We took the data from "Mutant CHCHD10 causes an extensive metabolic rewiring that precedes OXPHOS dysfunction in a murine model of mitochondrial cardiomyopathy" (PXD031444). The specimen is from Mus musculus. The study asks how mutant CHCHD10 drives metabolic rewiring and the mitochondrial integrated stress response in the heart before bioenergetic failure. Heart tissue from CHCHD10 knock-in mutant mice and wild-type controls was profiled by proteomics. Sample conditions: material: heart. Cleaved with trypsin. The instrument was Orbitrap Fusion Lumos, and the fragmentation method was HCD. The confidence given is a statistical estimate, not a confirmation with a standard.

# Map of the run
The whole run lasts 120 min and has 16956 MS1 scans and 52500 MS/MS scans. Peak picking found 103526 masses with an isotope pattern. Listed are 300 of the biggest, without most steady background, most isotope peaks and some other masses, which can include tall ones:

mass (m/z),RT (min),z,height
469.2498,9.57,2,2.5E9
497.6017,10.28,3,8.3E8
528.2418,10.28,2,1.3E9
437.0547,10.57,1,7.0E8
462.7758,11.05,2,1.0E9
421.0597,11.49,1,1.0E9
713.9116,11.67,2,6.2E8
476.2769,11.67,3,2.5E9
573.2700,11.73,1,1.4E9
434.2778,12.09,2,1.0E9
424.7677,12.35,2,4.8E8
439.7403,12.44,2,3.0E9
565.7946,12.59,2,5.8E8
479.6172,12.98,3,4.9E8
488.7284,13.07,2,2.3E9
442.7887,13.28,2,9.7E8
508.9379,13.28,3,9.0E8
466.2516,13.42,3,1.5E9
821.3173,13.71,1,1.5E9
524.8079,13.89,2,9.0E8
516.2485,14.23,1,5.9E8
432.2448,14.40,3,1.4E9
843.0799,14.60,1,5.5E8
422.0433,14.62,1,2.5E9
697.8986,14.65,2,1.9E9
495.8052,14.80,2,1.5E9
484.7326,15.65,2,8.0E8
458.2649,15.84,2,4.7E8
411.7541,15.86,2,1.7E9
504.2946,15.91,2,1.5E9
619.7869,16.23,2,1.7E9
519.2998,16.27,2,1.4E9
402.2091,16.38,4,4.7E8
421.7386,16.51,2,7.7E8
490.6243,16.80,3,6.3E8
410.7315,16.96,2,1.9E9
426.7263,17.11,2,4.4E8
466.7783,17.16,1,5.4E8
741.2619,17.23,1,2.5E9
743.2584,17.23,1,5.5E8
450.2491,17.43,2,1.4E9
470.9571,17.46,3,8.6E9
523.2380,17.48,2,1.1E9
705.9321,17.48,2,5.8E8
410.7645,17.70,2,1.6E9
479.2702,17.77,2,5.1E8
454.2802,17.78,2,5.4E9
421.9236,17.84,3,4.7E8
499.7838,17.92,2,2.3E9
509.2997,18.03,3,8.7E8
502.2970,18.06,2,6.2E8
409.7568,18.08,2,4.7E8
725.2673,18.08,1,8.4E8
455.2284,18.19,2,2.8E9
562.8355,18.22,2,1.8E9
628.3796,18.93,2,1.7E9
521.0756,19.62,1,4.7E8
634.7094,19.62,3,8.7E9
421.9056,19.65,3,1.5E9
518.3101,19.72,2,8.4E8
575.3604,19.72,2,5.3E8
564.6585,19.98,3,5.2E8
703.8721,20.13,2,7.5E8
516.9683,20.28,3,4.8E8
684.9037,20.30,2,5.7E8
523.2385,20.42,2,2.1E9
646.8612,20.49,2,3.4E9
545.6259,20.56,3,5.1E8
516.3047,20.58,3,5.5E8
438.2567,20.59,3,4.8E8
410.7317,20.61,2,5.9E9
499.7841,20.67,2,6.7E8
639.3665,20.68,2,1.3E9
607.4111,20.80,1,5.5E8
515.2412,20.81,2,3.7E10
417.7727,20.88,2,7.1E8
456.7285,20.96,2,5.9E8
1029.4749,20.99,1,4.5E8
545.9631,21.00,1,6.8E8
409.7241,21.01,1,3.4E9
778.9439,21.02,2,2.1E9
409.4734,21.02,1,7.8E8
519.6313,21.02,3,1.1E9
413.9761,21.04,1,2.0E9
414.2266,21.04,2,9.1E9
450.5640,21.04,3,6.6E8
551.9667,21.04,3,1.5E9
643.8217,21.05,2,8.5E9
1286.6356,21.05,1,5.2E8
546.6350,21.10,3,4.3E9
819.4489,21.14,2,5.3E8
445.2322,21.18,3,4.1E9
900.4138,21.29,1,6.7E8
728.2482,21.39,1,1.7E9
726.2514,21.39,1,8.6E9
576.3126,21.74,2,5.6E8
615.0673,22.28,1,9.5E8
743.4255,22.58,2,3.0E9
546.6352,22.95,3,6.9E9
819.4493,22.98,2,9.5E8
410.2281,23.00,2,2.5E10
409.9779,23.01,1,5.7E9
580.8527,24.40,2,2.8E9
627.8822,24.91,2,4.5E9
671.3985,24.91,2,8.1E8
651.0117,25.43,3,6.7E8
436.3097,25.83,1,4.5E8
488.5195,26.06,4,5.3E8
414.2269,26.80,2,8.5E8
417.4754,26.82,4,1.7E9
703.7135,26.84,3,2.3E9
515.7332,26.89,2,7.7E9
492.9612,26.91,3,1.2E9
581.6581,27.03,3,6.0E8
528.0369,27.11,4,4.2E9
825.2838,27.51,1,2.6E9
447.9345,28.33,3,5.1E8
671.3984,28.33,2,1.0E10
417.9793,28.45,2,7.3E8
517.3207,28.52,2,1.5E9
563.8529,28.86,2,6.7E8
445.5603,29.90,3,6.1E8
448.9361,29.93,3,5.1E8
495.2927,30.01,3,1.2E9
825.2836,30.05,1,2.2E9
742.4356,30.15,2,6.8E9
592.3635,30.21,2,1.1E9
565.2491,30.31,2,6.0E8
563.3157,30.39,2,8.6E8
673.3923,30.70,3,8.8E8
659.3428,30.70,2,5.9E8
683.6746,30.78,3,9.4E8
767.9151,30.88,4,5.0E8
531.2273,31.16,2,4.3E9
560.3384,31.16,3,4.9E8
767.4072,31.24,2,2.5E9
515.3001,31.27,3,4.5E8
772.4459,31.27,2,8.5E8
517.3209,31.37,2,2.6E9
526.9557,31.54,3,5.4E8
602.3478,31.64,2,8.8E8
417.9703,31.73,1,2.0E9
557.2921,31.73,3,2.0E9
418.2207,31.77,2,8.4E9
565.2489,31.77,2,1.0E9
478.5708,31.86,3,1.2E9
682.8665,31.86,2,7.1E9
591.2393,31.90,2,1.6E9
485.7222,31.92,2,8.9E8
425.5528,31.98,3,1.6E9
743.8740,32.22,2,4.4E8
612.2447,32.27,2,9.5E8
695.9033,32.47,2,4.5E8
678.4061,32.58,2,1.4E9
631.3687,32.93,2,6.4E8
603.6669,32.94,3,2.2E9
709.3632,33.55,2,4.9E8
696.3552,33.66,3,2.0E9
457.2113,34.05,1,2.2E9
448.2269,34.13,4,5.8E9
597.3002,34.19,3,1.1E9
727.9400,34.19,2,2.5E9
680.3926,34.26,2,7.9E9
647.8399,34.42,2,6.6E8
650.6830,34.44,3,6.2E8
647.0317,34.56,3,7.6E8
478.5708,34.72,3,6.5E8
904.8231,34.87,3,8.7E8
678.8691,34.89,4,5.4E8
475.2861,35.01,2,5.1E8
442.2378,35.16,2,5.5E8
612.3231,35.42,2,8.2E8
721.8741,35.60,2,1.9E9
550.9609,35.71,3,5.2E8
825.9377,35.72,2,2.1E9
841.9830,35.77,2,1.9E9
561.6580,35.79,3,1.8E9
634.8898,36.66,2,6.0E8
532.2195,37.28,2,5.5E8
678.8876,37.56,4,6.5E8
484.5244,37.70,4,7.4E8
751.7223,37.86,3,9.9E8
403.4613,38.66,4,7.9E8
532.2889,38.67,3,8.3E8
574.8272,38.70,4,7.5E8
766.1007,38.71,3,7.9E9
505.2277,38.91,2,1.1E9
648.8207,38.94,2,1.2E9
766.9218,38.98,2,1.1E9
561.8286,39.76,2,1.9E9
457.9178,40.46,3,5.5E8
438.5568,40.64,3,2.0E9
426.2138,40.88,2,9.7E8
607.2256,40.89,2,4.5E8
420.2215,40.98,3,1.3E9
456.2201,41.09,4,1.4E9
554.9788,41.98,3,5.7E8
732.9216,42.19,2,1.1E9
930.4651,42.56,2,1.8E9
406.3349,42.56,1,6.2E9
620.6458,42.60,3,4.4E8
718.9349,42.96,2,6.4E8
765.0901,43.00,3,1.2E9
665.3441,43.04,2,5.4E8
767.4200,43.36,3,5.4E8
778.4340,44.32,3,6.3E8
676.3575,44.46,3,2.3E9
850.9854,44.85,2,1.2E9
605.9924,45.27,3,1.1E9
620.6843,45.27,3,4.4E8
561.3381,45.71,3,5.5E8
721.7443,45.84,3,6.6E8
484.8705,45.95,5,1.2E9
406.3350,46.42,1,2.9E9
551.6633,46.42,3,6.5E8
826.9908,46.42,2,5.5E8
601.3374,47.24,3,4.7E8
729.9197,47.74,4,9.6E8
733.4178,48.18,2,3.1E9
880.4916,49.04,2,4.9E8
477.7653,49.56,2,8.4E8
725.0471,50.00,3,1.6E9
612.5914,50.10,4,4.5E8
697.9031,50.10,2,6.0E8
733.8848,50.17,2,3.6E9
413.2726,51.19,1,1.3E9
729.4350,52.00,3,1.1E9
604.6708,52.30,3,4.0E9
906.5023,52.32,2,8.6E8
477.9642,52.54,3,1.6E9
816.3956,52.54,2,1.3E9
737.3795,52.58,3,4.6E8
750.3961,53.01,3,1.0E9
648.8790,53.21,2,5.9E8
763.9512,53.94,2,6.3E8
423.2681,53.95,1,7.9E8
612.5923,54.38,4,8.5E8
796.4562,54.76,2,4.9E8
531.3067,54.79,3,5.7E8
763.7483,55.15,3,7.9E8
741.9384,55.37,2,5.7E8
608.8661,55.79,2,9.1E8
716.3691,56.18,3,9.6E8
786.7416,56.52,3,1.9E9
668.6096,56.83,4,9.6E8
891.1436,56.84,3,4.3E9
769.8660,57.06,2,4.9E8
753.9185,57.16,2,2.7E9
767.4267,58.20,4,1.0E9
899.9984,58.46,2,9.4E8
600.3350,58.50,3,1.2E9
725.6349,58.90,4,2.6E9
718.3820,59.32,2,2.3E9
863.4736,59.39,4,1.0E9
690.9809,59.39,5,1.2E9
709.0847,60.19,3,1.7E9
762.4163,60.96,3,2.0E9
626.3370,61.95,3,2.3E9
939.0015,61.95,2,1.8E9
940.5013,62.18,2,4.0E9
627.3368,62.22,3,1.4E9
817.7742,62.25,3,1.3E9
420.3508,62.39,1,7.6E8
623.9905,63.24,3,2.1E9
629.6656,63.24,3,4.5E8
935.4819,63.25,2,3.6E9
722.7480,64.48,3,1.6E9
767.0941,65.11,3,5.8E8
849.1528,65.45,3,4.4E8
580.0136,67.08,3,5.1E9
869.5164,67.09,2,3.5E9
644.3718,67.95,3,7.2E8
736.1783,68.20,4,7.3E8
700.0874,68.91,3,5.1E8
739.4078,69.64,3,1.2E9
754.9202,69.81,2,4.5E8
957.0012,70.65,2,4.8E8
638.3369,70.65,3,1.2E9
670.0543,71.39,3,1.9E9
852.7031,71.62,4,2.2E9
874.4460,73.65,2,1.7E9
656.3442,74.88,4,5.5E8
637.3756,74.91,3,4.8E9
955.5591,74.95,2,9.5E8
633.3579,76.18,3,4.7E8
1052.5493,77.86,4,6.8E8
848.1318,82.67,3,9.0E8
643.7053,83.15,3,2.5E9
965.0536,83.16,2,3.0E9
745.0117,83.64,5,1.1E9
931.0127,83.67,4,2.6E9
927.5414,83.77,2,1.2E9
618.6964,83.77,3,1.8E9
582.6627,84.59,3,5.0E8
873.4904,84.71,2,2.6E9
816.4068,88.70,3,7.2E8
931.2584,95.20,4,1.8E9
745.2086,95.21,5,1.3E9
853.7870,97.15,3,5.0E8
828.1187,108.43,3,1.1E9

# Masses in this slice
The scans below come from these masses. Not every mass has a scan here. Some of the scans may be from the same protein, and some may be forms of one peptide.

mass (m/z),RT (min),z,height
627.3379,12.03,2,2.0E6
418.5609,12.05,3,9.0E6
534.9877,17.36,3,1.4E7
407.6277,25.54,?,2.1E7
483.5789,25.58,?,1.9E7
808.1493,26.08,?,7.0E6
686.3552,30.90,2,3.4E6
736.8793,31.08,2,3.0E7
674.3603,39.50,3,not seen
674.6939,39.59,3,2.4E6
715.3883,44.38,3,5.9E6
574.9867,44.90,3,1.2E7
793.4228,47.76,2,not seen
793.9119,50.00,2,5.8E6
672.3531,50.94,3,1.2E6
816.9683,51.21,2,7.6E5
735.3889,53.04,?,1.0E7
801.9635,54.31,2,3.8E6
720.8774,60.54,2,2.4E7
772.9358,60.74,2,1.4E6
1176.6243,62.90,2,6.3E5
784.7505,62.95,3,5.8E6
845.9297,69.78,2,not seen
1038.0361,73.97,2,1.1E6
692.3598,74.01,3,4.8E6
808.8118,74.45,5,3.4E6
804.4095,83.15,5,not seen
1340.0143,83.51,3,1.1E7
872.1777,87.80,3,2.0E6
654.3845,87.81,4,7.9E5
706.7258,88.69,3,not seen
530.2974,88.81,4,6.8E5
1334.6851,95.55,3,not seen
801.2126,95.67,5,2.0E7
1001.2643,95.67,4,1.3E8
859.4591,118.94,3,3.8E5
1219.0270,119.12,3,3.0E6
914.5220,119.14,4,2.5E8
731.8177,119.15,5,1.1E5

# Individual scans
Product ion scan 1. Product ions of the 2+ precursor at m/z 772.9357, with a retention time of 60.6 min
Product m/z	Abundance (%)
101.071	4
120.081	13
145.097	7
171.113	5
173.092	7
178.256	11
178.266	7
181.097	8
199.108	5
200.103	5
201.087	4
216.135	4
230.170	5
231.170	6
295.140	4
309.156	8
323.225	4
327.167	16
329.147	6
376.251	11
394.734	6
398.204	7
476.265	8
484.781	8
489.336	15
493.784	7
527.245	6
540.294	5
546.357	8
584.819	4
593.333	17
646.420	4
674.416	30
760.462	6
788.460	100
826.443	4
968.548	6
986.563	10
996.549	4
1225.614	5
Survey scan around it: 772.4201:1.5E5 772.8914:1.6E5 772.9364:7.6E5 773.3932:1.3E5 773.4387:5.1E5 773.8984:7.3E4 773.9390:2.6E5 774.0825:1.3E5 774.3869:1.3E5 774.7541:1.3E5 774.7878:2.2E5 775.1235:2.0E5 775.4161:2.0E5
Fragment ions: 231.170 (y2), 376.251 (b1), 489.336 (b2), 546.357 (b3), 674.416 (b4), 788.460 (b5), 986.563 (b7), 968.548 (b7-H2O), 646.420 (a4), 760.462 (a5), 171.113 (internal-LG), 173.092 (internal-AE-CO), 181.097 (internal-PT-H2O), 199.108 (internal-PT), 200.103 (internal-QA), 201.087 (internal-AE), 309.156 (internal-PTQ-H2O), 327.167 (internal-PTQ), 329.147 (internal-QAE), 398.204 (internal-PTQA), 527.245 (internal-PTQAE), 101.071 (imm(Q))
Best candidate: [TMTpro]-ALGQNPTQAEVL (0.99)

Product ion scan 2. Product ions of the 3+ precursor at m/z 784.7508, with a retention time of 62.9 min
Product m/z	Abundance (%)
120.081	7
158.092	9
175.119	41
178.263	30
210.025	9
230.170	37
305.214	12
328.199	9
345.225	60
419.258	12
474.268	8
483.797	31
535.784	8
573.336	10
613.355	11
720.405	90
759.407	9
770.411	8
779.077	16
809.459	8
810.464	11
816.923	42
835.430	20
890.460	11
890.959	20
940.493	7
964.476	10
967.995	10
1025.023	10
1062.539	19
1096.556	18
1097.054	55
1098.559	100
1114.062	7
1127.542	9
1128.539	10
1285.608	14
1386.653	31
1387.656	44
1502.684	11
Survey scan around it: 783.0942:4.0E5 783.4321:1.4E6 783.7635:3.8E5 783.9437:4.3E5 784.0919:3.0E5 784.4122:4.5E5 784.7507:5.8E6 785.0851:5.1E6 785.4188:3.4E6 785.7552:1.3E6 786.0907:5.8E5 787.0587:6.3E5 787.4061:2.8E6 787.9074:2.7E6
Fragment ions: 175.119 (y1), 345.225 (y3), 474.268 (y4), 573.336 (y5), 720.405 (y6), 835.430 (y7), 964.476 (y8), 1127.542 (y9), 1285.608 (y11), 1386.653 (y12), 419.258 (b1), 483.797 (b3^2), 613.355 (b6^2), 759.407 (b8^2), 816.923 (b9^2), 890.460 (b10^2), 158.092 (y1-NH3), 328.199 (y3-NH3), 779.077 (prec-NH3^3), 120.081 (imm(F)), 305.214 (tag ion), 890.959 (b10^2 iso1), 1128.539 (y9 iso1), 1387.656 (y12 iso1)
Best candidate: [TMTpro]-NK[TMTpro]DTGTYEDFVEGLR (0.99)

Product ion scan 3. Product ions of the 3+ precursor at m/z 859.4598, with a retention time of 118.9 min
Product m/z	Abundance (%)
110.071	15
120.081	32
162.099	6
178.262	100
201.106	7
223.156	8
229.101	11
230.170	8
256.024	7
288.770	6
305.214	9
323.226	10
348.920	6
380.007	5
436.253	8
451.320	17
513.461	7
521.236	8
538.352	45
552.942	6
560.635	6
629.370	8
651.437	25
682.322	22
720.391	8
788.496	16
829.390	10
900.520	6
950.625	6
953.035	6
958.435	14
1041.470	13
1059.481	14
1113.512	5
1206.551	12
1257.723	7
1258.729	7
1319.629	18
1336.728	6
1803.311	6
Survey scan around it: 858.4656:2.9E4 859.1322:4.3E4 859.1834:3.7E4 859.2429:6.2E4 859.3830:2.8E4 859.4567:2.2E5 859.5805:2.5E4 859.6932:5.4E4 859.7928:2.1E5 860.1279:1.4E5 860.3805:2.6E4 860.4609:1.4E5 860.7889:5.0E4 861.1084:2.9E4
Fragment ions: 451.320 (y1), 538.352 (y2), 651.437 (y3), 788.496 (y4), 1257.723 (y8), 629.370 (y8^2), 436.253 (b1), 682.322 (b3), 829.390 (b4), 958.435 (b5), 1059.481 (b6), 1206.551 (b7), 1319.629 (b8), 1041.470 (b6-H2O), 201.106 (internal-PM-CO), 229.101 (internal-PM), 720.391 (internal-PMLQHI), 110.071 (imm(H)), 120.081 (imm(F)), 305.214 (tag ion), 1258.729 (y8 iso1)
Best candidate: [TMTpro]-MMDFETFLPMLQHISK[TMTpro] (0.99)

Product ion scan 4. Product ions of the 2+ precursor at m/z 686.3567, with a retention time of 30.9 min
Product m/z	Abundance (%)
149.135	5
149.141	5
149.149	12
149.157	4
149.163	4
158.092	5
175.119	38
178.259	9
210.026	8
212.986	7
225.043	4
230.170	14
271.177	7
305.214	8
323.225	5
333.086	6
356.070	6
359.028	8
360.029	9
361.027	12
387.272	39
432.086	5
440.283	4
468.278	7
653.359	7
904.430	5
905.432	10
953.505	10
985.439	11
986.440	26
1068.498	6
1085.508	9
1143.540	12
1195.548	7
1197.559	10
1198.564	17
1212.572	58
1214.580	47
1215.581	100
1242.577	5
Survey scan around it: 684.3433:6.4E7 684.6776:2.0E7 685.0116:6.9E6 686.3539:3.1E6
Fragment ions: 175.119 (y1), 387.272 (y3), 904.430 (y8), 468.278 (b1), 653.359 (b3), 985.439 (b6), 158.092 (y1-NH3), 271.177 (y2-NH3), 440.283 (a1), 333.086 (internal-C[Carbamidomethyl]GD), 305.214 (tag ion)
Best candidate: [TMTpro]-YGQC[Carbamidomethyl]GDVLR (0.98)

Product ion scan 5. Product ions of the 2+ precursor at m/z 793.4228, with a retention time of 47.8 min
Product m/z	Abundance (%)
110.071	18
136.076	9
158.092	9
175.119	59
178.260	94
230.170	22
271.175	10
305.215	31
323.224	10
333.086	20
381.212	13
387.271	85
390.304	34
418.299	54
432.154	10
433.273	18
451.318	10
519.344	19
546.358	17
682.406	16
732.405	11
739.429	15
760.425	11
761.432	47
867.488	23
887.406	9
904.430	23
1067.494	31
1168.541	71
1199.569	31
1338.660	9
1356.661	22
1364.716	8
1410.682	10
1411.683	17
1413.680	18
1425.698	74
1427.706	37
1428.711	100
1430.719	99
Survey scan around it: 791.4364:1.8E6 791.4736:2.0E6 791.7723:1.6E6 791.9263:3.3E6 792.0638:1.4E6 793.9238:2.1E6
Compared with scan 4, the neutral mass is about 214.13 Da heavier. The peaks in common include that scan's y1, y3 and y8. Moved by the same mass: that scan's b1 to 682.406 (b3 here), b3 to 867.488 (b5 here), b6 to 1199.569 (b8 here).
Fragment ions: 175.119 (y1), 387.271 (y3), 904.430 (y8), 1067.494 (y9), 1168.541 (y10), 418.299 (b1), 519.344 (b2), 682.406 (b3), 739.429 (b4), 867.488 (b5), 1199.569 (b8), 158.092 (y1-NH3), 271.175 (y2-NH3), 887.406 (y8-NH3), 390.304 (a1), 333.086 (internal-C[Carbamidomethyl]GD), 432.154 (internal-C[Carbamidomethyl]GDV), 136.076 (imm(Y)), 305.215 (tag ion)
Best candidate: [TMTpro]-ITYGQC[Carbamidomethyl]GDVLR (0.99)

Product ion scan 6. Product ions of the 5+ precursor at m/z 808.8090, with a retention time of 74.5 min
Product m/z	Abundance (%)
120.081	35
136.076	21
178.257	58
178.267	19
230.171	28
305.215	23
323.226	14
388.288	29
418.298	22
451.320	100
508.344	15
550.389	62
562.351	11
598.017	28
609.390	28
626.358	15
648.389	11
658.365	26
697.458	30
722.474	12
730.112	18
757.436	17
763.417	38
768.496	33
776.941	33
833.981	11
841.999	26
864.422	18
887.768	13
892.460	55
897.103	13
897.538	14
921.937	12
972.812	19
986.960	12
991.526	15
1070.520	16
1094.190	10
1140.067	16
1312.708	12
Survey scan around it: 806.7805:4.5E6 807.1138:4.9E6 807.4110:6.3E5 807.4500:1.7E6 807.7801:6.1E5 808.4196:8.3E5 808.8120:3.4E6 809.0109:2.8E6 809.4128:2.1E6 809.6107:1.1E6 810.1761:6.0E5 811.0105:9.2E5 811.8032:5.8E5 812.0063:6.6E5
Fragment ions: 451.320 (y1), 550.389 (y2), 697.458 (y3), 768.496 (y4), 864.422 (y12^2), 921.937 (y13^2), 418.298 (b1), 648.389 (b3), 763.417 (b4), 892.460 (b5), 991.526 (b6), 776.941 (b8^2), 562.351 (internal-EK[TMTpro]), 120.081 (imm(F)), 136.076 (imm(Y)), 305.215 (tag ion)
Best candidate: [TMTpro]-LTEDEVEK[TMTpro]LM[Oxidation]AGQEDSNGC[Carbamidomethyl]INYEAFVK[TMTpro] plus a sodium ion in place of a proton (+21.982 Da), site not determined (0.40); other (0.60)

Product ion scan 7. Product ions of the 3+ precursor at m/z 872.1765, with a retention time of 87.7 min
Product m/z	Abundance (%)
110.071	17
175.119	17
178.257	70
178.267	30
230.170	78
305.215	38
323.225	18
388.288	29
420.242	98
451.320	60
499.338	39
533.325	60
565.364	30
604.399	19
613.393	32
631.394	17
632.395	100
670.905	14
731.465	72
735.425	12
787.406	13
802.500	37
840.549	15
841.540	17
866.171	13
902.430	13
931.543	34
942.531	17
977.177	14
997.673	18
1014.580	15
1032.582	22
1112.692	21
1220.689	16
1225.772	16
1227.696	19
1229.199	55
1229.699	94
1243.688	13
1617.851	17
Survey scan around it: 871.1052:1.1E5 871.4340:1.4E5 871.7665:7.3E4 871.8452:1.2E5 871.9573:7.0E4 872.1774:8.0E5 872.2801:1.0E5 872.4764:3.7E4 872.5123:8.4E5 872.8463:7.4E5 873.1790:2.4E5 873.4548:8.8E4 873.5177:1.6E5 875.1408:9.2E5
Fragment ions: 451.320 (y1), 565.364 (y2), 997.673 (y3), 499.338 (y3^2), 1112.692 (y4), 1225.772 (y5), 613.393 (y5^2), 670.905 (y6^2), 735.425 (y7^2), 942.531 (y11^2), 420.242 (b1), 533.325 (b2), 632.395 (b3), 731.465 (b4), 802.500 (b5), 931.543 (b6), 1032.582 (b7), 1617.851 (b12), 1014.580 (b7-H2O), 604.399 (a3), 866.171 (prec-H2O^3), 305.215 (tag ion)
Best candidate: [TMTpro]-DIVVAETLEDLDK[TMTpro]NK[TMTpro] (0.99)

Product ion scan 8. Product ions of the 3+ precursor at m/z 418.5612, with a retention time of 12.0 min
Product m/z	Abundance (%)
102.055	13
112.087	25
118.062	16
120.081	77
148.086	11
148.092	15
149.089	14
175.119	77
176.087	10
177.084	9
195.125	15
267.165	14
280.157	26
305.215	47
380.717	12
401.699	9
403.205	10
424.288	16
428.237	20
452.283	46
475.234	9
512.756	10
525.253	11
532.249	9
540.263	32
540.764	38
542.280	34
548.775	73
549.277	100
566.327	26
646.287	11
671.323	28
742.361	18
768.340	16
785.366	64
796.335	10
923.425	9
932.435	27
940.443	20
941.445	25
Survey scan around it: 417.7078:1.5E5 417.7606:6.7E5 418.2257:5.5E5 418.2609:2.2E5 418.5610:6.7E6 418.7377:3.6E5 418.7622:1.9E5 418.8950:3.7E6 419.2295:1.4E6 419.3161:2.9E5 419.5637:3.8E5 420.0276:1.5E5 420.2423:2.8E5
Fragment ions: 175.119 (y1), 280.157 (y4^2), 401.699 (y6^2), 452.283 (b1), 566.327 (b2), 428.237 (y3-NH3), 542.280 (y4-NH3), 671.323 (y5-NH3), 785.366 (y6-NH3), 424.288 (a1), 102.055 (imm(E)), 112.087 (imm(R-NH3)), 120.081 (imm(F)), 305.215 (tag ion)
Best candidate: [TMTpro]-FNENNRR (0.99)

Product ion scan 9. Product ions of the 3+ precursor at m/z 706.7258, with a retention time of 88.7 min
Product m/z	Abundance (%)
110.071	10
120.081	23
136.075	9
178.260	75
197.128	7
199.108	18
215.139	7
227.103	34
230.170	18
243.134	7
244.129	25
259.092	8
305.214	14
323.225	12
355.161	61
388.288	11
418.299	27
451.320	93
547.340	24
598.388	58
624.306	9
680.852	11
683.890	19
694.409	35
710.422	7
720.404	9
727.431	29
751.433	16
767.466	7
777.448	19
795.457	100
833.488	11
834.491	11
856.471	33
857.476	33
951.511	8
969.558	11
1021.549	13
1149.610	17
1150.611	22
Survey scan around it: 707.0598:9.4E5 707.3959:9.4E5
Fragment ions: 451.320 (y1), 598.388 (y2), 727.431 (y3), 856.471 (y4), 969.558 (y5), 418.299 (b1), 547.340 (b2), 694.409 (b3), 795.457 (b4), 1021.549 (b6), 1149.610 (b7), 777.448 (b4-H2O), 767.466 (a4), 199.108 (internal-TP), 215.139 (internal-IE-CO), 227.103 (internal-PE), 243.134 (internal-IE), 259.092 (internal-EE), 355.161 (internal-PEQ), 120.081 (imm(F)), 305.214 (tag ion), 857.476 (y4 iso1), 1150.611 (b7 iso1)
Best candidate: [TMTpro]-IEFTPEQIEEFK[TMTpro] (0.99)

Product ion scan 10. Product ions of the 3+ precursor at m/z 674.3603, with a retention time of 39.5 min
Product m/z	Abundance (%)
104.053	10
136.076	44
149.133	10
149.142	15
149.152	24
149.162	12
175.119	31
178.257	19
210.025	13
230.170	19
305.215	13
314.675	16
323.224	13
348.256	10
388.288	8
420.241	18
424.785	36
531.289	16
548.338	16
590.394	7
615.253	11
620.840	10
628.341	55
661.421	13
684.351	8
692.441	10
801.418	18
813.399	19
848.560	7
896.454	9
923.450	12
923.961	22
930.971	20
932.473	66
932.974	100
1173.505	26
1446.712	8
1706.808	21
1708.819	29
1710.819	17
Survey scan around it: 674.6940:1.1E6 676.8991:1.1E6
Fragment ions: 175.119 (y1), 848.560 (y4), 424.785 (y4^2), 801.418 (y10^2), 420.241 (b1), 684.351 (b3), 813.399 (b4), 1173.505 (b7), 590.394 (y2-NH3), 104.053 (imm(M)), 136.076 (imm(Y)), 305.215 (tag ion)
Best candidate: [TMTpro]-DYTEMNDLQK[TMTpro]R (0.99)

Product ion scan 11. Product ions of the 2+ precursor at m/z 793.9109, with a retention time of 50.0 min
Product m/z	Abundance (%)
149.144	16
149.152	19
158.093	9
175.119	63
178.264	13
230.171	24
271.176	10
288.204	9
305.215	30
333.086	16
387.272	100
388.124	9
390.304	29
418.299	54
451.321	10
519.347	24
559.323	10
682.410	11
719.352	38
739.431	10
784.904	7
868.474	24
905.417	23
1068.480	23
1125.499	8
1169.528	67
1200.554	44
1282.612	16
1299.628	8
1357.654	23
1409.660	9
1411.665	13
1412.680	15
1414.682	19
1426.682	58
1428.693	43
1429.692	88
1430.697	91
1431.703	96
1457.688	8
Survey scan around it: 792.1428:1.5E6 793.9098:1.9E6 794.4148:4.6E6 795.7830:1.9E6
Relative to scan 5, this peptide measures about 0.98 Da heavier. The peaks in common include that scan's b1, b2, b3, b4, y1 and y3. Shifted by that mass: scan 5's b5 to 868.474, b8 to 1200.554, y8 to 905.417, y9 to 1068.480, y10 to 1169.528.
Fragment ions: 175.119 (y1), 288.204 (y2), 387.272 (y3), 559.323 (y5), 719.352 (y6), 905.417 (y8), 1068.480 (y9), 1169.528 (y10), 418.299 (b1), 519.347 (b2), 682.410 (b3), 739.431 (b4), 868.474 (b5), 1200.554 (b8), 1299.628 (b9), 158.093 (y1-NH3), 271.176 (y2-NH3), 390.304 (a1), 784.904 (prec-H2O^2), 333.086 (internal-C[Carbamidomethyl]GD), 305.215 (tag ion)
Best candidate: [TMTpro]-ITYGQ[Deamidated]C[Carbamidomethyl]GDVLR (0.99)

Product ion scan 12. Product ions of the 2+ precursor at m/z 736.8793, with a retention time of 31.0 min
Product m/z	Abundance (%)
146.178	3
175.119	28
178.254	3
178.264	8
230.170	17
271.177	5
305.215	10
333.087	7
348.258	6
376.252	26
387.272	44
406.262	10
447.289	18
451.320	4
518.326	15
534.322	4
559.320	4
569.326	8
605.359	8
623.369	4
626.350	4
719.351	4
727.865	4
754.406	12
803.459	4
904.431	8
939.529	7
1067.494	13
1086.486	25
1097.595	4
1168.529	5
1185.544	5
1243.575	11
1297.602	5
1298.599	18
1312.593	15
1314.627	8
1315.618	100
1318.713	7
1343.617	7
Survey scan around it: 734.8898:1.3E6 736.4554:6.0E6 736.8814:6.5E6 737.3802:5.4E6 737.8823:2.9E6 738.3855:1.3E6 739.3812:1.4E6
Compared with scan 4, this peptide measures about 101.05 Da heavier. The peaks in common include scan 4's y1, y3 and y8. Moved by the same mass: scan 4's b1 to 569.326 (b2 here), b3 to 754.406 (b4 here), b6 to 1086.486 (b7 here).
Fragment ions: 175.119 (y1), 387.272 (y3), 559.320 (y5), 719.351 (y6), 904.431 (y8), 1067.494 (y9), 406.262 (b1), 569.326 (b2), 626.350 (b3), 754.406 (b4), 1086.486 (b7), 1185.544 (b8), 271.177 (y2-NH3), 1168.529 (b8-NH3), 333.087 (internal-C[Carbamidomethyl]GD), 305.215 (tag ion)
Best candidate: [TMTpro]-TYGQC[Carbamidomethyl]GDVLR (0.99)

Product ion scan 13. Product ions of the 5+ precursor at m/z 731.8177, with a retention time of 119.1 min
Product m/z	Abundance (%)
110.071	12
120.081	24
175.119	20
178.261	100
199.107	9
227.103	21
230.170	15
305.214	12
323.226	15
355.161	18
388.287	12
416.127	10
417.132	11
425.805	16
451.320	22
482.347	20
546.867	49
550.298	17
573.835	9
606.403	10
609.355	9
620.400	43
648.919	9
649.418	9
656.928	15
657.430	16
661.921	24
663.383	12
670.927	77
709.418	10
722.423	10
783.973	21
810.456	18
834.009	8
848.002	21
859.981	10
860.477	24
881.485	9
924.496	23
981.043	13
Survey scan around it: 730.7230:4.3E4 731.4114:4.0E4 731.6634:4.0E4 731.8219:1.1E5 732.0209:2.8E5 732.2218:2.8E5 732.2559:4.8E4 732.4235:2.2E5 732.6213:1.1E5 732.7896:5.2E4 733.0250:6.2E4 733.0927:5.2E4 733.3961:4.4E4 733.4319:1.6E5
Fragment ions: 175.119 (y1), 550.298 (y4), 663.383 (y5), 810.456 (y6), 881.485 (y7), 859.981 (y11^2), 924.496 (y12^2), 981.043 (y13^2), 425.805 (b2^2), 482.347 (b3^2), 546.867 (b4^2), 620.400 (b5^2), 670.927 (b6^2), 783.973 (b8^2), 848.002 (b9^2), 661.921 (b6-H2O^2), 199.107 (internal-TP), 227.103 (internal-PE), 355.161 (internal-PEQ), 709.418 (internal-EFK[TMTpro]), 120.081 (imm(F)), 305.214 (tag ion)
Best candidate: [TMTpro]-IK[TMTpro]IEFTPEQIEEFK[TMTpro]EAFLLFDR (0.99)

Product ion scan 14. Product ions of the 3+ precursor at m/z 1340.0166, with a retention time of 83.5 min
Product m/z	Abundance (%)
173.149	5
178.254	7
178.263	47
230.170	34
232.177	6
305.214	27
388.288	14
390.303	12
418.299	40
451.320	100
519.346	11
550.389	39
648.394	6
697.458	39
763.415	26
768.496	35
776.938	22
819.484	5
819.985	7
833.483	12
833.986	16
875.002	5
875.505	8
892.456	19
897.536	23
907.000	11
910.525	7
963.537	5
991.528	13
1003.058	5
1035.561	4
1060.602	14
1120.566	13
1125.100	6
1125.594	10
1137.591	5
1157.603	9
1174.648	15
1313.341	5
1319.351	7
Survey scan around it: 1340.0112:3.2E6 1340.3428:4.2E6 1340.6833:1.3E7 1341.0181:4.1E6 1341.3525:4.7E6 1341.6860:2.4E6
Fragment ions: 451.320 (y1), 550.389 (y2), 697.458 (y3), 768.496 (y4), 897.536 (y5), 1060.602 (y6), 1174.648 (y7), 418.299 (b1), 519.346 (b2), 648.394 (b3), 763.415 (b4), 892.456 (b5), 991.528 (b6), 1120.566 (b7), 776.938 (b8^2), 833.483 (b9^2), 907.000 (b10^2), 390.303 (a1), 963.537 (a6), 305.214 (tag ion), 833.986 (b9^2 iso1)
Best candidate: [TMTpro]-LTEDEVEK[TMTpro]LM[Oxidation]AGQEDSNGC[Carbamidomethyl]INYEAFVK[TMTpro] (0.99)

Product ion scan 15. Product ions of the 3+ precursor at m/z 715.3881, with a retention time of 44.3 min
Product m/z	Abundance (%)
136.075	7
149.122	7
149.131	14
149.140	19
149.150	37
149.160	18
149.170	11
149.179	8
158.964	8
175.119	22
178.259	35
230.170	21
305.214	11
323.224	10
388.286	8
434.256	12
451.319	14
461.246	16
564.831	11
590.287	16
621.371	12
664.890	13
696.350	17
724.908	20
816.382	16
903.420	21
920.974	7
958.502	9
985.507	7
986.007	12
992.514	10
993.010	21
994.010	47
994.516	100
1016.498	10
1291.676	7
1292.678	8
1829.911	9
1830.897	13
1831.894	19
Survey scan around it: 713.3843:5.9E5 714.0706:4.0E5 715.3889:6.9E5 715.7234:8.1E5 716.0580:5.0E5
Fragment ions: 175.119 (y1), 461.246 (y4), 590.287 (y5), 816.382 (y7), 903.420 (y8), 1016.498 (y9), 724.908 (y10^2), 434.256 (b1), 696.350 (b3), 564.831 (b4^2), 621.371 (b5^2), 664.890 (b6^2), 305.214 (tag ion)
Best candidate: [TMTpro]-EFDK[TMTpro]LSPEESQAR (0.99)

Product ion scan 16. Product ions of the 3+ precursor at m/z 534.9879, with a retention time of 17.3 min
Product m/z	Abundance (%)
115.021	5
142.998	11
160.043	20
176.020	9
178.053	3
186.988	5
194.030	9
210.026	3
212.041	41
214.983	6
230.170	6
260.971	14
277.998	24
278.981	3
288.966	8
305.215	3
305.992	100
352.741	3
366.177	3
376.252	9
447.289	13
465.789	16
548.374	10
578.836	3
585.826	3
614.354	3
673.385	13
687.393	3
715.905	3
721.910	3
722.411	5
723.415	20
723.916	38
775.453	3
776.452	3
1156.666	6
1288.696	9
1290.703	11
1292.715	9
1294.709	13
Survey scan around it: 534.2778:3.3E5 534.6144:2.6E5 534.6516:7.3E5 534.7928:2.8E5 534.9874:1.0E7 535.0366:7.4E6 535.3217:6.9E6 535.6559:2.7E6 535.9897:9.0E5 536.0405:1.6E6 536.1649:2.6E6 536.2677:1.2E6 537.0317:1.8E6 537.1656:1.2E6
Fragment ions: 548.374 (y2), 352.741 (y3^2), 465.789 (y5^2), 1156.666 (y7), 578.836 (y7^2), 614.354 (y8^2), 376.252 (b1), 447.289 (b2), 673.385 (b4), 305.215 (tag ion)
Best candidate: [TMTpro]-AAPEPERPK[TMTpro] (0.99)

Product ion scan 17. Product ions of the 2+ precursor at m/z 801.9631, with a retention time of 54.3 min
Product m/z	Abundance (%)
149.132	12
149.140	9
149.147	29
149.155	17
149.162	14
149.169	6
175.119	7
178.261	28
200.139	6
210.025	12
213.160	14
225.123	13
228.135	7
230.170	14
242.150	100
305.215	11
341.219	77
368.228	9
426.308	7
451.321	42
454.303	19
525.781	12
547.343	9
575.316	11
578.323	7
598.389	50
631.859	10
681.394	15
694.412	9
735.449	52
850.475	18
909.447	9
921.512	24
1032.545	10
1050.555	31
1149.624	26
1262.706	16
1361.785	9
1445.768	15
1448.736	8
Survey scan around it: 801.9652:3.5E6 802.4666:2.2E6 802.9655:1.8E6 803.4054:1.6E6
Fragment ions: 451.321 (y1), 598.389 (y2), 735.449 (y3), 850.475 (y4), 921.512 (y5), 1050.555 (y6), 525.781 (y6^2), 1149.624 (y7), 575.316 (y7^2), 1262.706 (y8), 631.859 (y8^2), 1361.785 (y9), 681.394 (y9^2), 242.150 (b2), 341.219 (b3), 454.303 (b4), 1032.545 (y6-H2O), 225.123 (b2-NH3), 426.308 (a4), 200.139 (internal-QV-CO), 213.160 (internal-VL), 228.135 (internal-QV), 305.215 (tag ion)
Best candidate: IQVLVEADHFK[TMTpro] (0.99)

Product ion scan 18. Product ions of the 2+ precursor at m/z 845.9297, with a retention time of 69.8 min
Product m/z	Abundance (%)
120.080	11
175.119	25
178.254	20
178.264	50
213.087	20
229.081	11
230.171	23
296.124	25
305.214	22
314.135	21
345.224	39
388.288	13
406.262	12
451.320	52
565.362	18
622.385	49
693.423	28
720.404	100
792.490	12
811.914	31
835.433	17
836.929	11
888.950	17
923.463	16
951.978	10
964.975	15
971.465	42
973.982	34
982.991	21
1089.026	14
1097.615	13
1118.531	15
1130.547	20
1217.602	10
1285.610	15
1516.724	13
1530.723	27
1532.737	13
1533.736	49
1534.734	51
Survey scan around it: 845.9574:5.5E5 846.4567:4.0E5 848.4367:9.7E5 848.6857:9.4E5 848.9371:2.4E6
Against scan 2, this peptide measures about 661.39 Da lighter. The peaks in common include that scan's y1, y3, y6, y7 and y11.
Fragment ions: 175.119 (y1), 345.224 (y3), 720.404 (y6), 835.433 (y7), 1285.610 (y11), 406.262 (b1), 971.465 (b6), 1118.531 (b7), 1217.602 (b8), 836.929 (prec-H2O^2), 120.080 (imm(F)), 305.214 (tag ion)
Best candidate: [TMTpro]-TGTYEDFVEGLR (0.90)

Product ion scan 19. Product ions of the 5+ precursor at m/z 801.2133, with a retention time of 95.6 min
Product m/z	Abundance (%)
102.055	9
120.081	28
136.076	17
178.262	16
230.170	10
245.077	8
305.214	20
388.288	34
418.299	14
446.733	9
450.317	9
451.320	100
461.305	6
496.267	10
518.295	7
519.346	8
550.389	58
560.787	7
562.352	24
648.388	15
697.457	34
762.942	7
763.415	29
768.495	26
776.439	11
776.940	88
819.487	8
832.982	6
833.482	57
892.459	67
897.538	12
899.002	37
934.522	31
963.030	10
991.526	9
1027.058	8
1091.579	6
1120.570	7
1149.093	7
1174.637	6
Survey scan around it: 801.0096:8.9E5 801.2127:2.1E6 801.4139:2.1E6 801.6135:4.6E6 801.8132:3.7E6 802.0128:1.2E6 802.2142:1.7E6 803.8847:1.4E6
Against scan 14, this peptide measures about 16.00 Da lighter. The peaks in common include scan 14's b8^2, b9^2, y1, y2, y3, y4, y5 and y7. Moved by the same mass, divided by the ion's charge: that scan's b10^2 to 899.002.
Fragment ions: 451.320 (y1), 550.389 (y2), 697.457 (y3), 768.495 (y4), 897.538 (y5), 1174.637 (y7), 418.299 (b1), 519.346 (b2), 648.388 (b3), 763.415 (b4), 892.459 (b5), 991.526 (b6), 1120.570 (b7), 776.940 (b8^2), 833.482 (b9^2), 899.002 (b10^2), 934.522 (b11^2), 963.030 (b12^2), 1027.058 (b13^2), 1091.579 (b14^2), 1149.093 (b15^2), 245.077 (internal-ED), 562.352 (internal-EK[TMTpro]), 102.055 (imm(E)), 120.081 (imm(F)), 136.076 (imm(Y)), 305.214 (tag ion)
Best candidate: [TMTpro]-LTEDEVEK[TMTpro]LMAGQEDSNGC[Carbamidomethyl]INYEAFVK[TMTpro] (0.99)

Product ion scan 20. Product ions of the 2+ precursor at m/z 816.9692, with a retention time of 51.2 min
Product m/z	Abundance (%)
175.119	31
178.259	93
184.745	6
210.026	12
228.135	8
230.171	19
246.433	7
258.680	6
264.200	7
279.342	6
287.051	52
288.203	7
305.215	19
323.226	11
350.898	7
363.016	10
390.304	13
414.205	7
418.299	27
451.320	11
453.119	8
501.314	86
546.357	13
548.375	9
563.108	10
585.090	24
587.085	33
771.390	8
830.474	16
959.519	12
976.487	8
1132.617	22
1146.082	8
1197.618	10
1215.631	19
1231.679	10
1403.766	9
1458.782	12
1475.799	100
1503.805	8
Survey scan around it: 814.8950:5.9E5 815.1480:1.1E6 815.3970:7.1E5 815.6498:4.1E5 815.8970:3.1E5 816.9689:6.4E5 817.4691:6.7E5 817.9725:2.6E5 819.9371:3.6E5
Fragment ions: 175.119 (y1), 501.314 (y4), 830.474 (y7), 959.519 (y8), 1215.631 (y10), 418.299 (b1), 546.357 (b2), 1132.617 (b7), 1231.679 (b8), 1197.618 (y10-H2O), 390.304 (a1), 305.215 (tag ion)
Best candidate: [TMTpro]-LQQETLDVQVR (0.99)

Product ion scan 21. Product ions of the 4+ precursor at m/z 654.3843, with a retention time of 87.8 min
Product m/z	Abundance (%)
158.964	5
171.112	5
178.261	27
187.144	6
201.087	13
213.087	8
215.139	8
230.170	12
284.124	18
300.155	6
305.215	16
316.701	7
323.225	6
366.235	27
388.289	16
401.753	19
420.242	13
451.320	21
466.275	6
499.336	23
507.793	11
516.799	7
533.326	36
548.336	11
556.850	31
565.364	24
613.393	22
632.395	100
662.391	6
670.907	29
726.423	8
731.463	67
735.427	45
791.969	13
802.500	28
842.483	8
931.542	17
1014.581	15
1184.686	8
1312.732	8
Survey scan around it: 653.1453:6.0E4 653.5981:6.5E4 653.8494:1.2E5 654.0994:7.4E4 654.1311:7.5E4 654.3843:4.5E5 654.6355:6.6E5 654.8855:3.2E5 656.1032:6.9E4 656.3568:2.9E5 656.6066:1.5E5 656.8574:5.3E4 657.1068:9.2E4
Same neutral mass as scan 7, at another charge and at about the same time. Recurring here: that scan's b5, b6, y1, y2, y3^2, y5^2, y6^2 and y7^2.
Fragment ions: 451.320 (y1), 565.364 (y2), 499.336 (y3^2), 556.850 (y4^2), 613.393 (y5^2), 670.907 (y6^2), 735.427 (y7^2), 791.969 (y8^2), 420.242 (b1), 533.326 (b2), 632.395 (b3), 731.463 (b4), 802.500 (b5), 931.542 (b6), 548.336 (y2-NH3), 662.391 (y6-NH3^2), 726.423 (y7-H2O^2), 1014.581 (b7-H2O), 171.112 (internal-VA), 187.144 (internal-TL-CO), 201.087 (internal-AE), 215.139 (internal-TL), 300.155 (internal-VAE), 305.215 (tag ion)
Best candidate: [TMTpro]-DIVVAETLEDLDK[TMTpro]NK[TMTpro] (0.99)

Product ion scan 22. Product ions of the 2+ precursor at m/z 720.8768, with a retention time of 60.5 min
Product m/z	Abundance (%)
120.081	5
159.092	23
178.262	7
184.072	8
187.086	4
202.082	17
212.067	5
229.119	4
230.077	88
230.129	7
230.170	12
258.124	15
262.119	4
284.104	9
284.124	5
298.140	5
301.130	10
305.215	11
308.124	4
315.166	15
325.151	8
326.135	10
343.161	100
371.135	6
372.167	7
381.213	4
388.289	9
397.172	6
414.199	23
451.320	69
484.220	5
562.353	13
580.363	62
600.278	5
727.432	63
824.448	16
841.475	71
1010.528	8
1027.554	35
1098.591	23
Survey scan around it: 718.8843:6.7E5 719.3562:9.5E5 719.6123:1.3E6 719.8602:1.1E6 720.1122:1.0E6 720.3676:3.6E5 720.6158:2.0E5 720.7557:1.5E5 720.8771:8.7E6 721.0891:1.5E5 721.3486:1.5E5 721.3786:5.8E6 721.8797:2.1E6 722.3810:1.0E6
Fragment ions: 451.320 (y1), 580.363 (y2), 727.432 (y3), 841.475 (y4), 1027.554 (y5), 1098.591 (y6), 230.077 (b2), 343.161 (b3), 414.199 (b4), 600.278 (b5), 562.353 (y2-H2O), 824.448 (y4-NH3), 1010.528 (y5-NH3), 212.067 (b2-H2O), 325.151 (b3-H2O), 326.135 (b3-NH3), 397.172 (b4-NH3), 202.082 (a2), 315.166 (a3), 229.119 (internal-DI), 230.129 (internal-AW-CO), 258.124 (internal-AW), 262.119 (internal-NF), 301.130 (internal-WN), 372.167 (internal-AWN), 120.081 (imm(F)), 159.092 (imm(W)), 305.215 (tag ion)
Best candidate: NDIAWNFEK[TMTpro] (0.99)

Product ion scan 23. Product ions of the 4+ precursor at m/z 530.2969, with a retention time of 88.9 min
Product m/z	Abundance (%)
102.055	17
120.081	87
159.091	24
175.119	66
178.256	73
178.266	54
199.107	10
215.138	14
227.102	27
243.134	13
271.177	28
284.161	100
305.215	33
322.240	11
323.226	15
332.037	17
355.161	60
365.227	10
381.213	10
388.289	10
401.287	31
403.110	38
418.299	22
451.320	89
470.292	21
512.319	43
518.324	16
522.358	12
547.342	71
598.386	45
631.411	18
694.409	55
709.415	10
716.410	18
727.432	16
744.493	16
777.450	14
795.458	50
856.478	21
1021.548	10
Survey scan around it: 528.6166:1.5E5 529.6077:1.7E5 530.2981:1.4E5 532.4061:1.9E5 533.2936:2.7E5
Same neutral mass as scan 9, at another charge and at about the same time. Shared peaks include that scan's b2, b3, b4, b6, y1, y2, y3 and y4.
Fragment ions: 451.320 (y1), 598.386 (y2), 727.432 (y3), 856.478 (y4), 418.299 (b1), 547.342 (b2), 694.409 (b3), 795.458 (b4), 1021.548 (b6), 709.415 (y3-H2O), 777.450 (b4-H2O), 355.161 (internal-PEQ), 102.055 (imm(E)), 120.081 (imm(F)), 305.215 (tag ion)
Best candidate: [TMTpro]-IEFTPEQIEEFK[TMTpro] (0.99)

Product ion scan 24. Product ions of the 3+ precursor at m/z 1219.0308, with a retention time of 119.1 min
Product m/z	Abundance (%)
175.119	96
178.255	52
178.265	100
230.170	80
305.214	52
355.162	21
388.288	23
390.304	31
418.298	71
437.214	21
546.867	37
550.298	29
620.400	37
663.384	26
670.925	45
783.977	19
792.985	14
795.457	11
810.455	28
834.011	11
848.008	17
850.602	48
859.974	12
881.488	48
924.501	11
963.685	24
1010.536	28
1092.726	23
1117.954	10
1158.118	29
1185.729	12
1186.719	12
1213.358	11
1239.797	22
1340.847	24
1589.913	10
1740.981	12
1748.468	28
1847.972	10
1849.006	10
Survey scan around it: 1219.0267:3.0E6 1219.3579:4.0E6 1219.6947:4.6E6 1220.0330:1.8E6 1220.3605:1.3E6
Same neutral mass as scan 13, in a different charge state and at about the same time. Recurring here: scan 13's b9^2, y1, y4, y5, y6, y7, y11^2 and y12^2.
Fragment ions: 175.119 (y1), 437.214 (y3), 550.298 (y4), 663.384 (y5), 810.455 (y6), 881.488 (y7), 1010.536 (y8), 1589.913 (y10), 795.457 (y10^2), 859.974 (y11^2), 1847.972 (y12), 924.501 (y12^2), 1158.118 (y16^2), 418.298 (b1), 850.602 (b2), 963.685 (b3), 1092.726 (b4), 546.867 (b4^2), 1239.797 (b5), 620.400 (b5^2), 1340.847 (b6), 670.925 (b6^2), 783.977 (b8^2), 848.008 (b9^2), 1740.981 (b21^2), 390.304 (a1), 1213.358 (prec-NH3^3), 355.162 (internal-PEQ), 305.214 (tag ion)
Best candidate: [TMTpro]-IK[TMTpro]IEFTPEQIEEFK[TMTpro]EAFLLFDR (0.99)

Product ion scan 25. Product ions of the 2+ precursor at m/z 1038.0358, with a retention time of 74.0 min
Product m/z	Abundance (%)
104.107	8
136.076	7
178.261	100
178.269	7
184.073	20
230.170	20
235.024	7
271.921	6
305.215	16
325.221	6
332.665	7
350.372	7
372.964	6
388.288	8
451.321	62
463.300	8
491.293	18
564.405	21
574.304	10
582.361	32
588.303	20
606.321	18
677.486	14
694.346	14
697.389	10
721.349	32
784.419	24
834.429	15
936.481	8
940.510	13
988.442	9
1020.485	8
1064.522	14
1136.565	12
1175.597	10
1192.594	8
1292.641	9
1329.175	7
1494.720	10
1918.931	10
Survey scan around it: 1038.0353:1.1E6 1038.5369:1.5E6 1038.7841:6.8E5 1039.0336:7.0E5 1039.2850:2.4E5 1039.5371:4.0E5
Fragment ions: 451.321 (y1), 582.361 (y2), 697.389 (y3), 784.419 (y4), 940.510 (y6), 491.293 (b1), 606.321 (b2), 721.349 (b3), 834.429 (b4), 1064.522 (b6), 463.300 (a1), 305.215 (tag ion)
Best candidate: [TMTpro]-WDDLTEAGVSDMK[TMTpro] (0.99)

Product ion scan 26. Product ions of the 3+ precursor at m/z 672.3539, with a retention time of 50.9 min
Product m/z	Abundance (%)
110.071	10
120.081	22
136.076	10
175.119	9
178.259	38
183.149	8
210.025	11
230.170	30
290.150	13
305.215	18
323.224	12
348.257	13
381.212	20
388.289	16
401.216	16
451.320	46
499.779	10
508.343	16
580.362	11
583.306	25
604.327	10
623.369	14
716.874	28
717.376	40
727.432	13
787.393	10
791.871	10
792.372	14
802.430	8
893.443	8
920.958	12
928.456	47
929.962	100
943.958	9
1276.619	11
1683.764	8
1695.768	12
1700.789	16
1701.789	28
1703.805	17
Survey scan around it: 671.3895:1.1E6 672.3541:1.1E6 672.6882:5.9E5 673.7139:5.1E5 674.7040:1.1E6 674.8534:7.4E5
Fragment ions: 451.320 (y1), 580.362 (y2), 727.432 (y3), 716.874 (y9^2), 583.306 (b2), 787.393 (b4), 120.081 (imm(F)), 136.076 (imm(Y)), 305.215 (tag ion), 717.376 (y9^2 iso1)
Best candidate: [TMTpro]-YDGFRESEFEK[TMTpro] (0.99)

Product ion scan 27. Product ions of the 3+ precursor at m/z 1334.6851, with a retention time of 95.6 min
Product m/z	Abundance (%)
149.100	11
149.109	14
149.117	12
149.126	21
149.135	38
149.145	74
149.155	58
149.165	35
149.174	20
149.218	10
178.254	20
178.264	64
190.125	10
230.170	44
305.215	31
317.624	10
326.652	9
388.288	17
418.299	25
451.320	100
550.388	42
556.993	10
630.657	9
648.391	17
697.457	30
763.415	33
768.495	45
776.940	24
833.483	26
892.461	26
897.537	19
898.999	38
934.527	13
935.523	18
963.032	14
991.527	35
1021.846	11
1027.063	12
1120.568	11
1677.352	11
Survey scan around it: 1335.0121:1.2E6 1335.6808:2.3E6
The same neutral mass as scan 19, in a different charge state and at about the same time. Shared peaks include that scan's b11^2, b12^2, b13^2, y1, y2, y3, y4 and y5.
Fragment ions: 451.320 (y1), 550.388 (y2), 697.457 (y3), 768.495 (y4), 897.537 (y5), 418.299 (b1), 648.391 (b3), 763.415 (b4), 892.461 (b5), 991.527 (b6), 1120.568 (b7), 776.940 (b8^2), 833.483 (b9^2), 898.999 (b10^2), 934.527 (b11^2), 963.032 (b12^2), 1027.063 (b13^2), 305.215 (tag ion)
Best candidate: [TMTpro]-LTEDEVEK[TMTpro]LMAGQEDSNGC[Carbamidomethyl]INYEAFVK[TMTpro] (0.99)

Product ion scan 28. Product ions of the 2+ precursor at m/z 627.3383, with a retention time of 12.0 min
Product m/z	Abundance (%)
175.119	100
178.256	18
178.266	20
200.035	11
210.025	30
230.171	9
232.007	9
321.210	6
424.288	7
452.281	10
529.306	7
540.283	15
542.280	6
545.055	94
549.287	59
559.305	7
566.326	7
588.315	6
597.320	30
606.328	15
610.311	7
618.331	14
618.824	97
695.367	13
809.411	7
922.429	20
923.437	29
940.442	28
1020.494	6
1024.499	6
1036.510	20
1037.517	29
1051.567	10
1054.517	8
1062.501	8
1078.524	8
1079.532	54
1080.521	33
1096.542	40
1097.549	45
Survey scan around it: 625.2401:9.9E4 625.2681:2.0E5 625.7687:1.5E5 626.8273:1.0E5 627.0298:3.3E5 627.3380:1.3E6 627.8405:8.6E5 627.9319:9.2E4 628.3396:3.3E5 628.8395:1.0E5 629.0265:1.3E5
Same neutral mass as scan 8, at another charge and at about the same time. Shared peaks include scan 8's b1, b2 and y1.
Fragment ions: 175.119 (y1), 559.305 (y4), 452.281 (b1), 566.326 (b2), 695.367 (b3), 809.411 (b4), 540.283 (b6^2), 542.280 (y4-NH3), 424.288 (a1), 618.331 (prec-H2O^2), 618.824 (prec-NH3^2)
Best candidate: [TMTpro]-FNENNRR (0.99)

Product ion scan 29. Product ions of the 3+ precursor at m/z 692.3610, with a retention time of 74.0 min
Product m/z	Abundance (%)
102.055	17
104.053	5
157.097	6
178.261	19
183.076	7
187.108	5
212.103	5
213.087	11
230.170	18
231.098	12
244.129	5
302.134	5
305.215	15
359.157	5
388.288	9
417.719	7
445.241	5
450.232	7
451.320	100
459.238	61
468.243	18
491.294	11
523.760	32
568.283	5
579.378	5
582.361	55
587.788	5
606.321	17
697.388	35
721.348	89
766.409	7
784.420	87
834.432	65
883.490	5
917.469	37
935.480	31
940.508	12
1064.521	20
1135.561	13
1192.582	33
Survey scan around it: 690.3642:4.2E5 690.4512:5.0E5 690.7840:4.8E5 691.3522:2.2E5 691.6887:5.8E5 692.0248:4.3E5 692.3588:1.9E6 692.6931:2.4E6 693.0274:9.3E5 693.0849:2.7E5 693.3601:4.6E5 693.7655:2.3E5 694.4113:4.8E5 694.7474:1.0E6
The same neutral mass as scan 25, at another charge and at about the same time. Shared peaks include that scan's b3, b4, b6, y1, y2, y3, y4 and y6.
Fragment ions: 451.320 (y1), 582.361 (y2), 697.388 (y3), 784.420 (y4), 883.490 (y5), 940.508 (y6), 491.294 (b1), 606.321 (b2), 721.348 (b3), 834.432 (b4), 935.480 (b5), 1064.521 (b6), 1135.561 (b7), 1192.582 (b8), 766.409 (y4-H2O), 917.469 (b5-H2O), 157.097 (internal-GV), 187.108 (internal-VS), 213.087 (internal-TE-H2O), 231.098 (internal-TE), 244.129 (internal-GVS), 302.134 (internal-TEA), 359.157 (internal-TEAG), 102.055 (imm(E)), 104.053 (imm(M)), 305.215 (tag ion)
Best candidate: [TMTpro]-WDDLTEAGVSDMK[TMTpro] (0.99)

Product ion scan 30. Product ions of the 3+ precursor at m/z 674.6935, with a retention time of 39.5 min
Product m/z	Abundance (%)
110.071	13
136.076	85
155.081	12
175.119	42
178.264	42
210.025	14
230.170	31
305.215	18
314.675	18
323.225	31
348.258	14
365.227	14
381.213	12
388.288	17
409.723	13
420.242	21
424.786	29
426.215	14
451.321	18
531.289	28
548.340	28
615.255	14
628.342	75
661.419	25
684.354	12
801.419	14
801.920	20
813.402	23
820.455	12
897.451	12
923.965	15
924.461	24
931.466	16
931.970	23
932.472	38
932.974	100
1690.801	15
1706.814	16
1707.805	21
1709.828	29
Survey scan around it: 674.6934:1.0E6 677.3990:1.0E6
Fragment ions: 175.119 (y1), 424.786 (y4^2), 801.419 (y10^2), 420.242 (b1), 684.354 (b3), 813.402 (b4), 136.076 (imm(Y)), 305.215 (tag ion), 801.920 (y10^2 iso1)
Best candidate: [TMTpro]-DYTEMNDLQK[TMTpro]R as its M+1 isotope (0.98)

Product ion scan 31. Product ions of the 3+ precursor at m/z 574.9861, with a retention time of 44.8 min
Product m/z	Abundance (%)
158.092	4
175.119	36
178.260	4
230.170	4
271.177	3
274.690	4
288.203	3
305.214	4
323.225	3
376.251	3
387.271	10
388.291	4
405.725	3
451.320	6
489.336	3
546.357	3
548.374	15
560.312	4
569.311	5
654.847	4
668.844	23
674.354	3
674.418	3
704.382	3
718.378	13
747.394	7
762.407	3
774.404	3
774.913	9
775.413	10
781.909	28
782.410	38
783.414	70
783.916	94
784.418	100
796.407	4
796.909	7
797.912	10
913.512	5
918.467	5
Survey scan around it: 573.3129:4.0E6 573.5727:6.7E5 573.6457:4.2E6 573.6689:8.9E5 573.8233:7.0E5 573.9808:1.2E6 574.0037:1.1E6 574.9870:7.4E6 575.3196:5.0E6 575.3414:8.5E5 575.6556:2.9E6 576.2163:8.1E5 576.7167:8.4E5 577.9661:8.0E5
Fragment ions: 175.119 (y1), 288.203 (y2), 387.271 (y3), 674.354 (y12^2), 376.251 (b1), 489.336 (b2), 546.357 (b3), 674.418 (b4), 158.092 (y1-NH3), 271.177 (y2-NH3), 918.467 (y8-NH3), 569.311 (prec-NH3^3), 305.214 (tag ion)
Best candidate: [TMTpro]-ALGQNPTQAEVLR + a sodium ion in place of a proton (+21.982 Da) (site open) (0.40); other (0.60)

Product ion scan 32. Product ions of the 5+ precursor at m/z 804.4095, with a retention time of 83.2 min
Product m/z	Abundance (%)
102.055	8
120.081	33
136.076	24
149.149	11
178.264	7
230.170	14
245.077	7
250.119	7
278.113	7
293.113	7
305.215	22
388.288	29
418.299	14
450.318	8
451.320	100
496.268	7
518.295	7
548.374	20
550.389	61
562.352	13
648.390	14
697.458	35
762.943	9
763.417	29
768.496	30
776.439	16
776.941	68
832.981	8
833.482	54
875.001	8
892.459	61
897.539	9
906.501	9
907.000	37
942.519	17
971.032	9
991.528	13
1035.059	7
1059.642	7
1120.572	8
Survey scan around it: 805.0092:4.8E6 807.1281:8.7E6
Same neutral mass as scan 14, in a different charge state and at about the same time. The peaks in common include scan 14's b8^2, b9^2, b10^2, y1, y2, y3, y4 and y5.
Fragment ions: 451.320 (y1), 550.389 (y2), 697.458 (y3), 768.496 (y4), 897.539 (y5), 418.299 (b1), 648.390 (b3), 763.417 (b4), 892.459 (b5), 991.528 (b6), 1120.572 (b7), 776.941 (b8^2), 833.482 (b9^2), 907.000 (b10^2), 942.519 (b11^2), 971.032 (b12^2), 1035.059 (b13^2), 245.077 (internal-ED), 250.119 (internal-NY-CO), 278.113 (internal-NY), 293.113 (internal-YE), 562.352 (internal-EK[TMTpro]), 102.055 (imm(E)), 120.081 (imm(F)), 136.076 (imm(Y)), 305.215 (tag ion)
Best candidate: [TMTpro]-LTEDEVEK[TMTpro]LM[Oxidation]AGQEDSNGC[Carbamidomethyl]INYEAFVK[TMTpro] (0.99)

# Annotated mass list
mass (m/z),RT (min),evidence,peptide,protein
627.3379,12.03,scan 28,[TMTpro]-FNENNRR,Lgals3
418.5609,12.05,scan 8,[TMTpro]-FNENNRR,Lgals3
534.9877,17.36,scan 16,[TMTpro]-AAPEPERPK[TMTpro],Myl3
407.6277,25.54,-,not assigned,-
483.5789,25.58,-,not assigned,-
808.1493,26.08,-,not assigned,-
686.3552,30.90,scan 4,[TMTpro]-YGQC[Carbamidomethyl]GDVLR,Myl3 (or a close relative)
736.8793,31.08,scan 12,[TMTpro]-TYGQC[Carbamidomethyl]GDVLR,Myl3 (or a close relative)
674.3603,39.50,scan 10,[TMTpro]-DYTEMNDLQK[TMTpro]R,Gpx1
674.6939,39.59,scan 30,[TMTpro]-DYTEMNDLQK[TMTpro]R as its M+1 isotope,Gpx1
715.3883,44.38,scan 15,[TMTpro]-EFDK[TMTpro]LSPEESQAR,Rcn3
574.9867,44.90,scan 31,"[TMTpro]-ALGQNPTQAEVLR and a sodium ion in place of a proton (+21.982 Da), position not fixed by the fragments (only a guess)","Myl3, if the peptide is right"
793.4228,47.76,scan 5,[TMTpro]-ITYGQC[Carbamidomethyl]GDVLR,Myl3 (or a close relative)
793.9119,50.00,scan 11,[TMTpro]-ITYGQ[Deamidated]C[Carbamidomethyl]GDVLR,Myl3 (or a close relative)
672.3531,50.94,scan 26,[TMTpro]-YDGFRESEFEK[TMTpro],Ssrp1
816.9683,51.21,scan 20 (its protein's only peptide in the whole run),[TMTpro]-LQQETLDVQVR,Avil (rests on one peptide)
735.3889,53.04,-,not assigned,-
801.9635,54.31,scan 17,IQVLVEADHFK[TMTpro],Lgals3
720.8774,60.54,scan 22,NDIAWNFEK[TMTpro],Gpx1
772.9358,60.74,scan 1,[TMTpro]-ALGQNPTQAEVL,Myl3
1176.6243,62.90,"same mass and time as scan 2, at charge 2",[TMTpro]-NK[TMTpro]DTGTYEDFVEGLR,Myl3
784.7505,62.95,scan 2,[TMTpro]-NK[TMTpro]DTGTYEDFVEGLR,Myl3
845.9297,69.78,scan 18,[TMTpro]-TGTYEDFVEGLR,Myl3
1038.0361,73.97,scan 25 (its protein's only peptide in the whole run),[TMTpro]-WDDLTEAGVSDMK[TMTpro],Podxl (rests on one peptide)
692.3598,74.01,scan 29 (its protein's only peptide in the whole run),[TMTpro]-WDDLTEAGVSDMK[TMTpro],Podxl (rests on one peptide)
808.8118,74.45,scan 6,[TMTpro]-LTEDEVEK[TMTpro]LM[Oxidation]AGQEDSNGC[Carbamidomethyl]INYEAFVK[TMTpro] + a sodium ion in place of a proton (+21.982 Da) (site open) (only a guess),"Myl3, if the peptide is right"
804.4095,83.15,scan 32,[TMTpro]-LTEDEVEK[TMTpro]LM[Oxidation]AGQEDSNGC[Carbamidomethyl]INYEAFVK[TMTpro],Myl3
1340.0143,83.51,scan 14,[TMTpro]-LTEDEVEK[TMTpro]LM[Oxidation]AGQEDSNGC[Carbamidomethyl]INYEAFVK[TMTpro],Myl3
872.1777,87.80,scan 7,[TMTpro]-DIVVAETLEDLDK[TMTpro]NK[TMTpro],Rcn3
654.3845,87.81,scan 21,[TMTpro]-DIVVAETLEDLDK[TMTpro]NK[TMTpro],Rcn3
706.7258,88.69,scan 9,[TMTpro]-IEFTPEQIEEFK[TMTpro],Myl3
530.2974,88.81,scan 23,[TMTpro]-IEFTPEQIEEFK[TMTpro],Myl3
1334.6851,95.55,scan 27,[TMTpro]-LTEDEVEK[TMTpro]LMAGQEDSNGC[Carbamidomethyl]INYEAFVK[TMTpro],Myl3
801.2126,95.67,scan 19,[TMTpro]-LTEDEVEK[TMTpro]LMAGQEDSNGC[Carbamidomethyl]INYEAFVK[TMTpro],Myl3
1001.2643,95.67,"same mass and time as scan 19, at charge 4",[TMTpro]-LTEDEVEK[TMTpro]LMAGQEDSNGC[Carbamidomethyl]INYEAFVK[TMTpro],Myl3
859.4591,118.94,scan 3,[TMTpro]-MMDFETFLPMLQHISK[TMTpro],Myl3
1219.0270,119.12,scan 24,[TMTpro]-IK[TMTpro]IEFTPEQIEEFK[TMTpro]EAFLLFDR,Myl3
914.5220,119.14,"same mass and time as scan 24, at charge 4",[TMTpro]-IK[TMTpro]IEFTPEQIEEFK[TMTpro]EAFLLFDR,Myl3
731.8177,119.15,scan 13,[TMTpro]-IK[TMTpro]IEFTPEQIEEFK[TMTpro]EAFLLFDR,Myl3

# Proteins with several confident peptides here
- Scans 1, 2, 3, 4, 5, 9, 11, 12, 13, 14, 16, 18, 19, 23, 24, 27 and 32: 11 peptides of Myosin light chain 3 (Myl3, P09542). These scans cover residues 34-42, 51-72, 80-102, 117-147 and 173-199 of its 204 residues. 3 of the peptides could also come from a close relative. Scans 6 and 31 may belong here too.
- Scans 7, 15 and 21: 2 peptides of Reticulocalbin-3 (Rcn3, Q8BH97). These scans cover residues 67-79 and 202-216 of its 328 residues.
- Scans 8, 17 and 28: 2 peptides of Galectin-3 (Lgals3, P16110). These scans cover residues 177-183 and 214-224 of its 264 residues.
- Scans 10, 22 and 30: 2 peptides of Glutathione peroxidase 1 (Gpx1, P11352). These scans cover residues 53-63 and 156-164 of its 201 residues.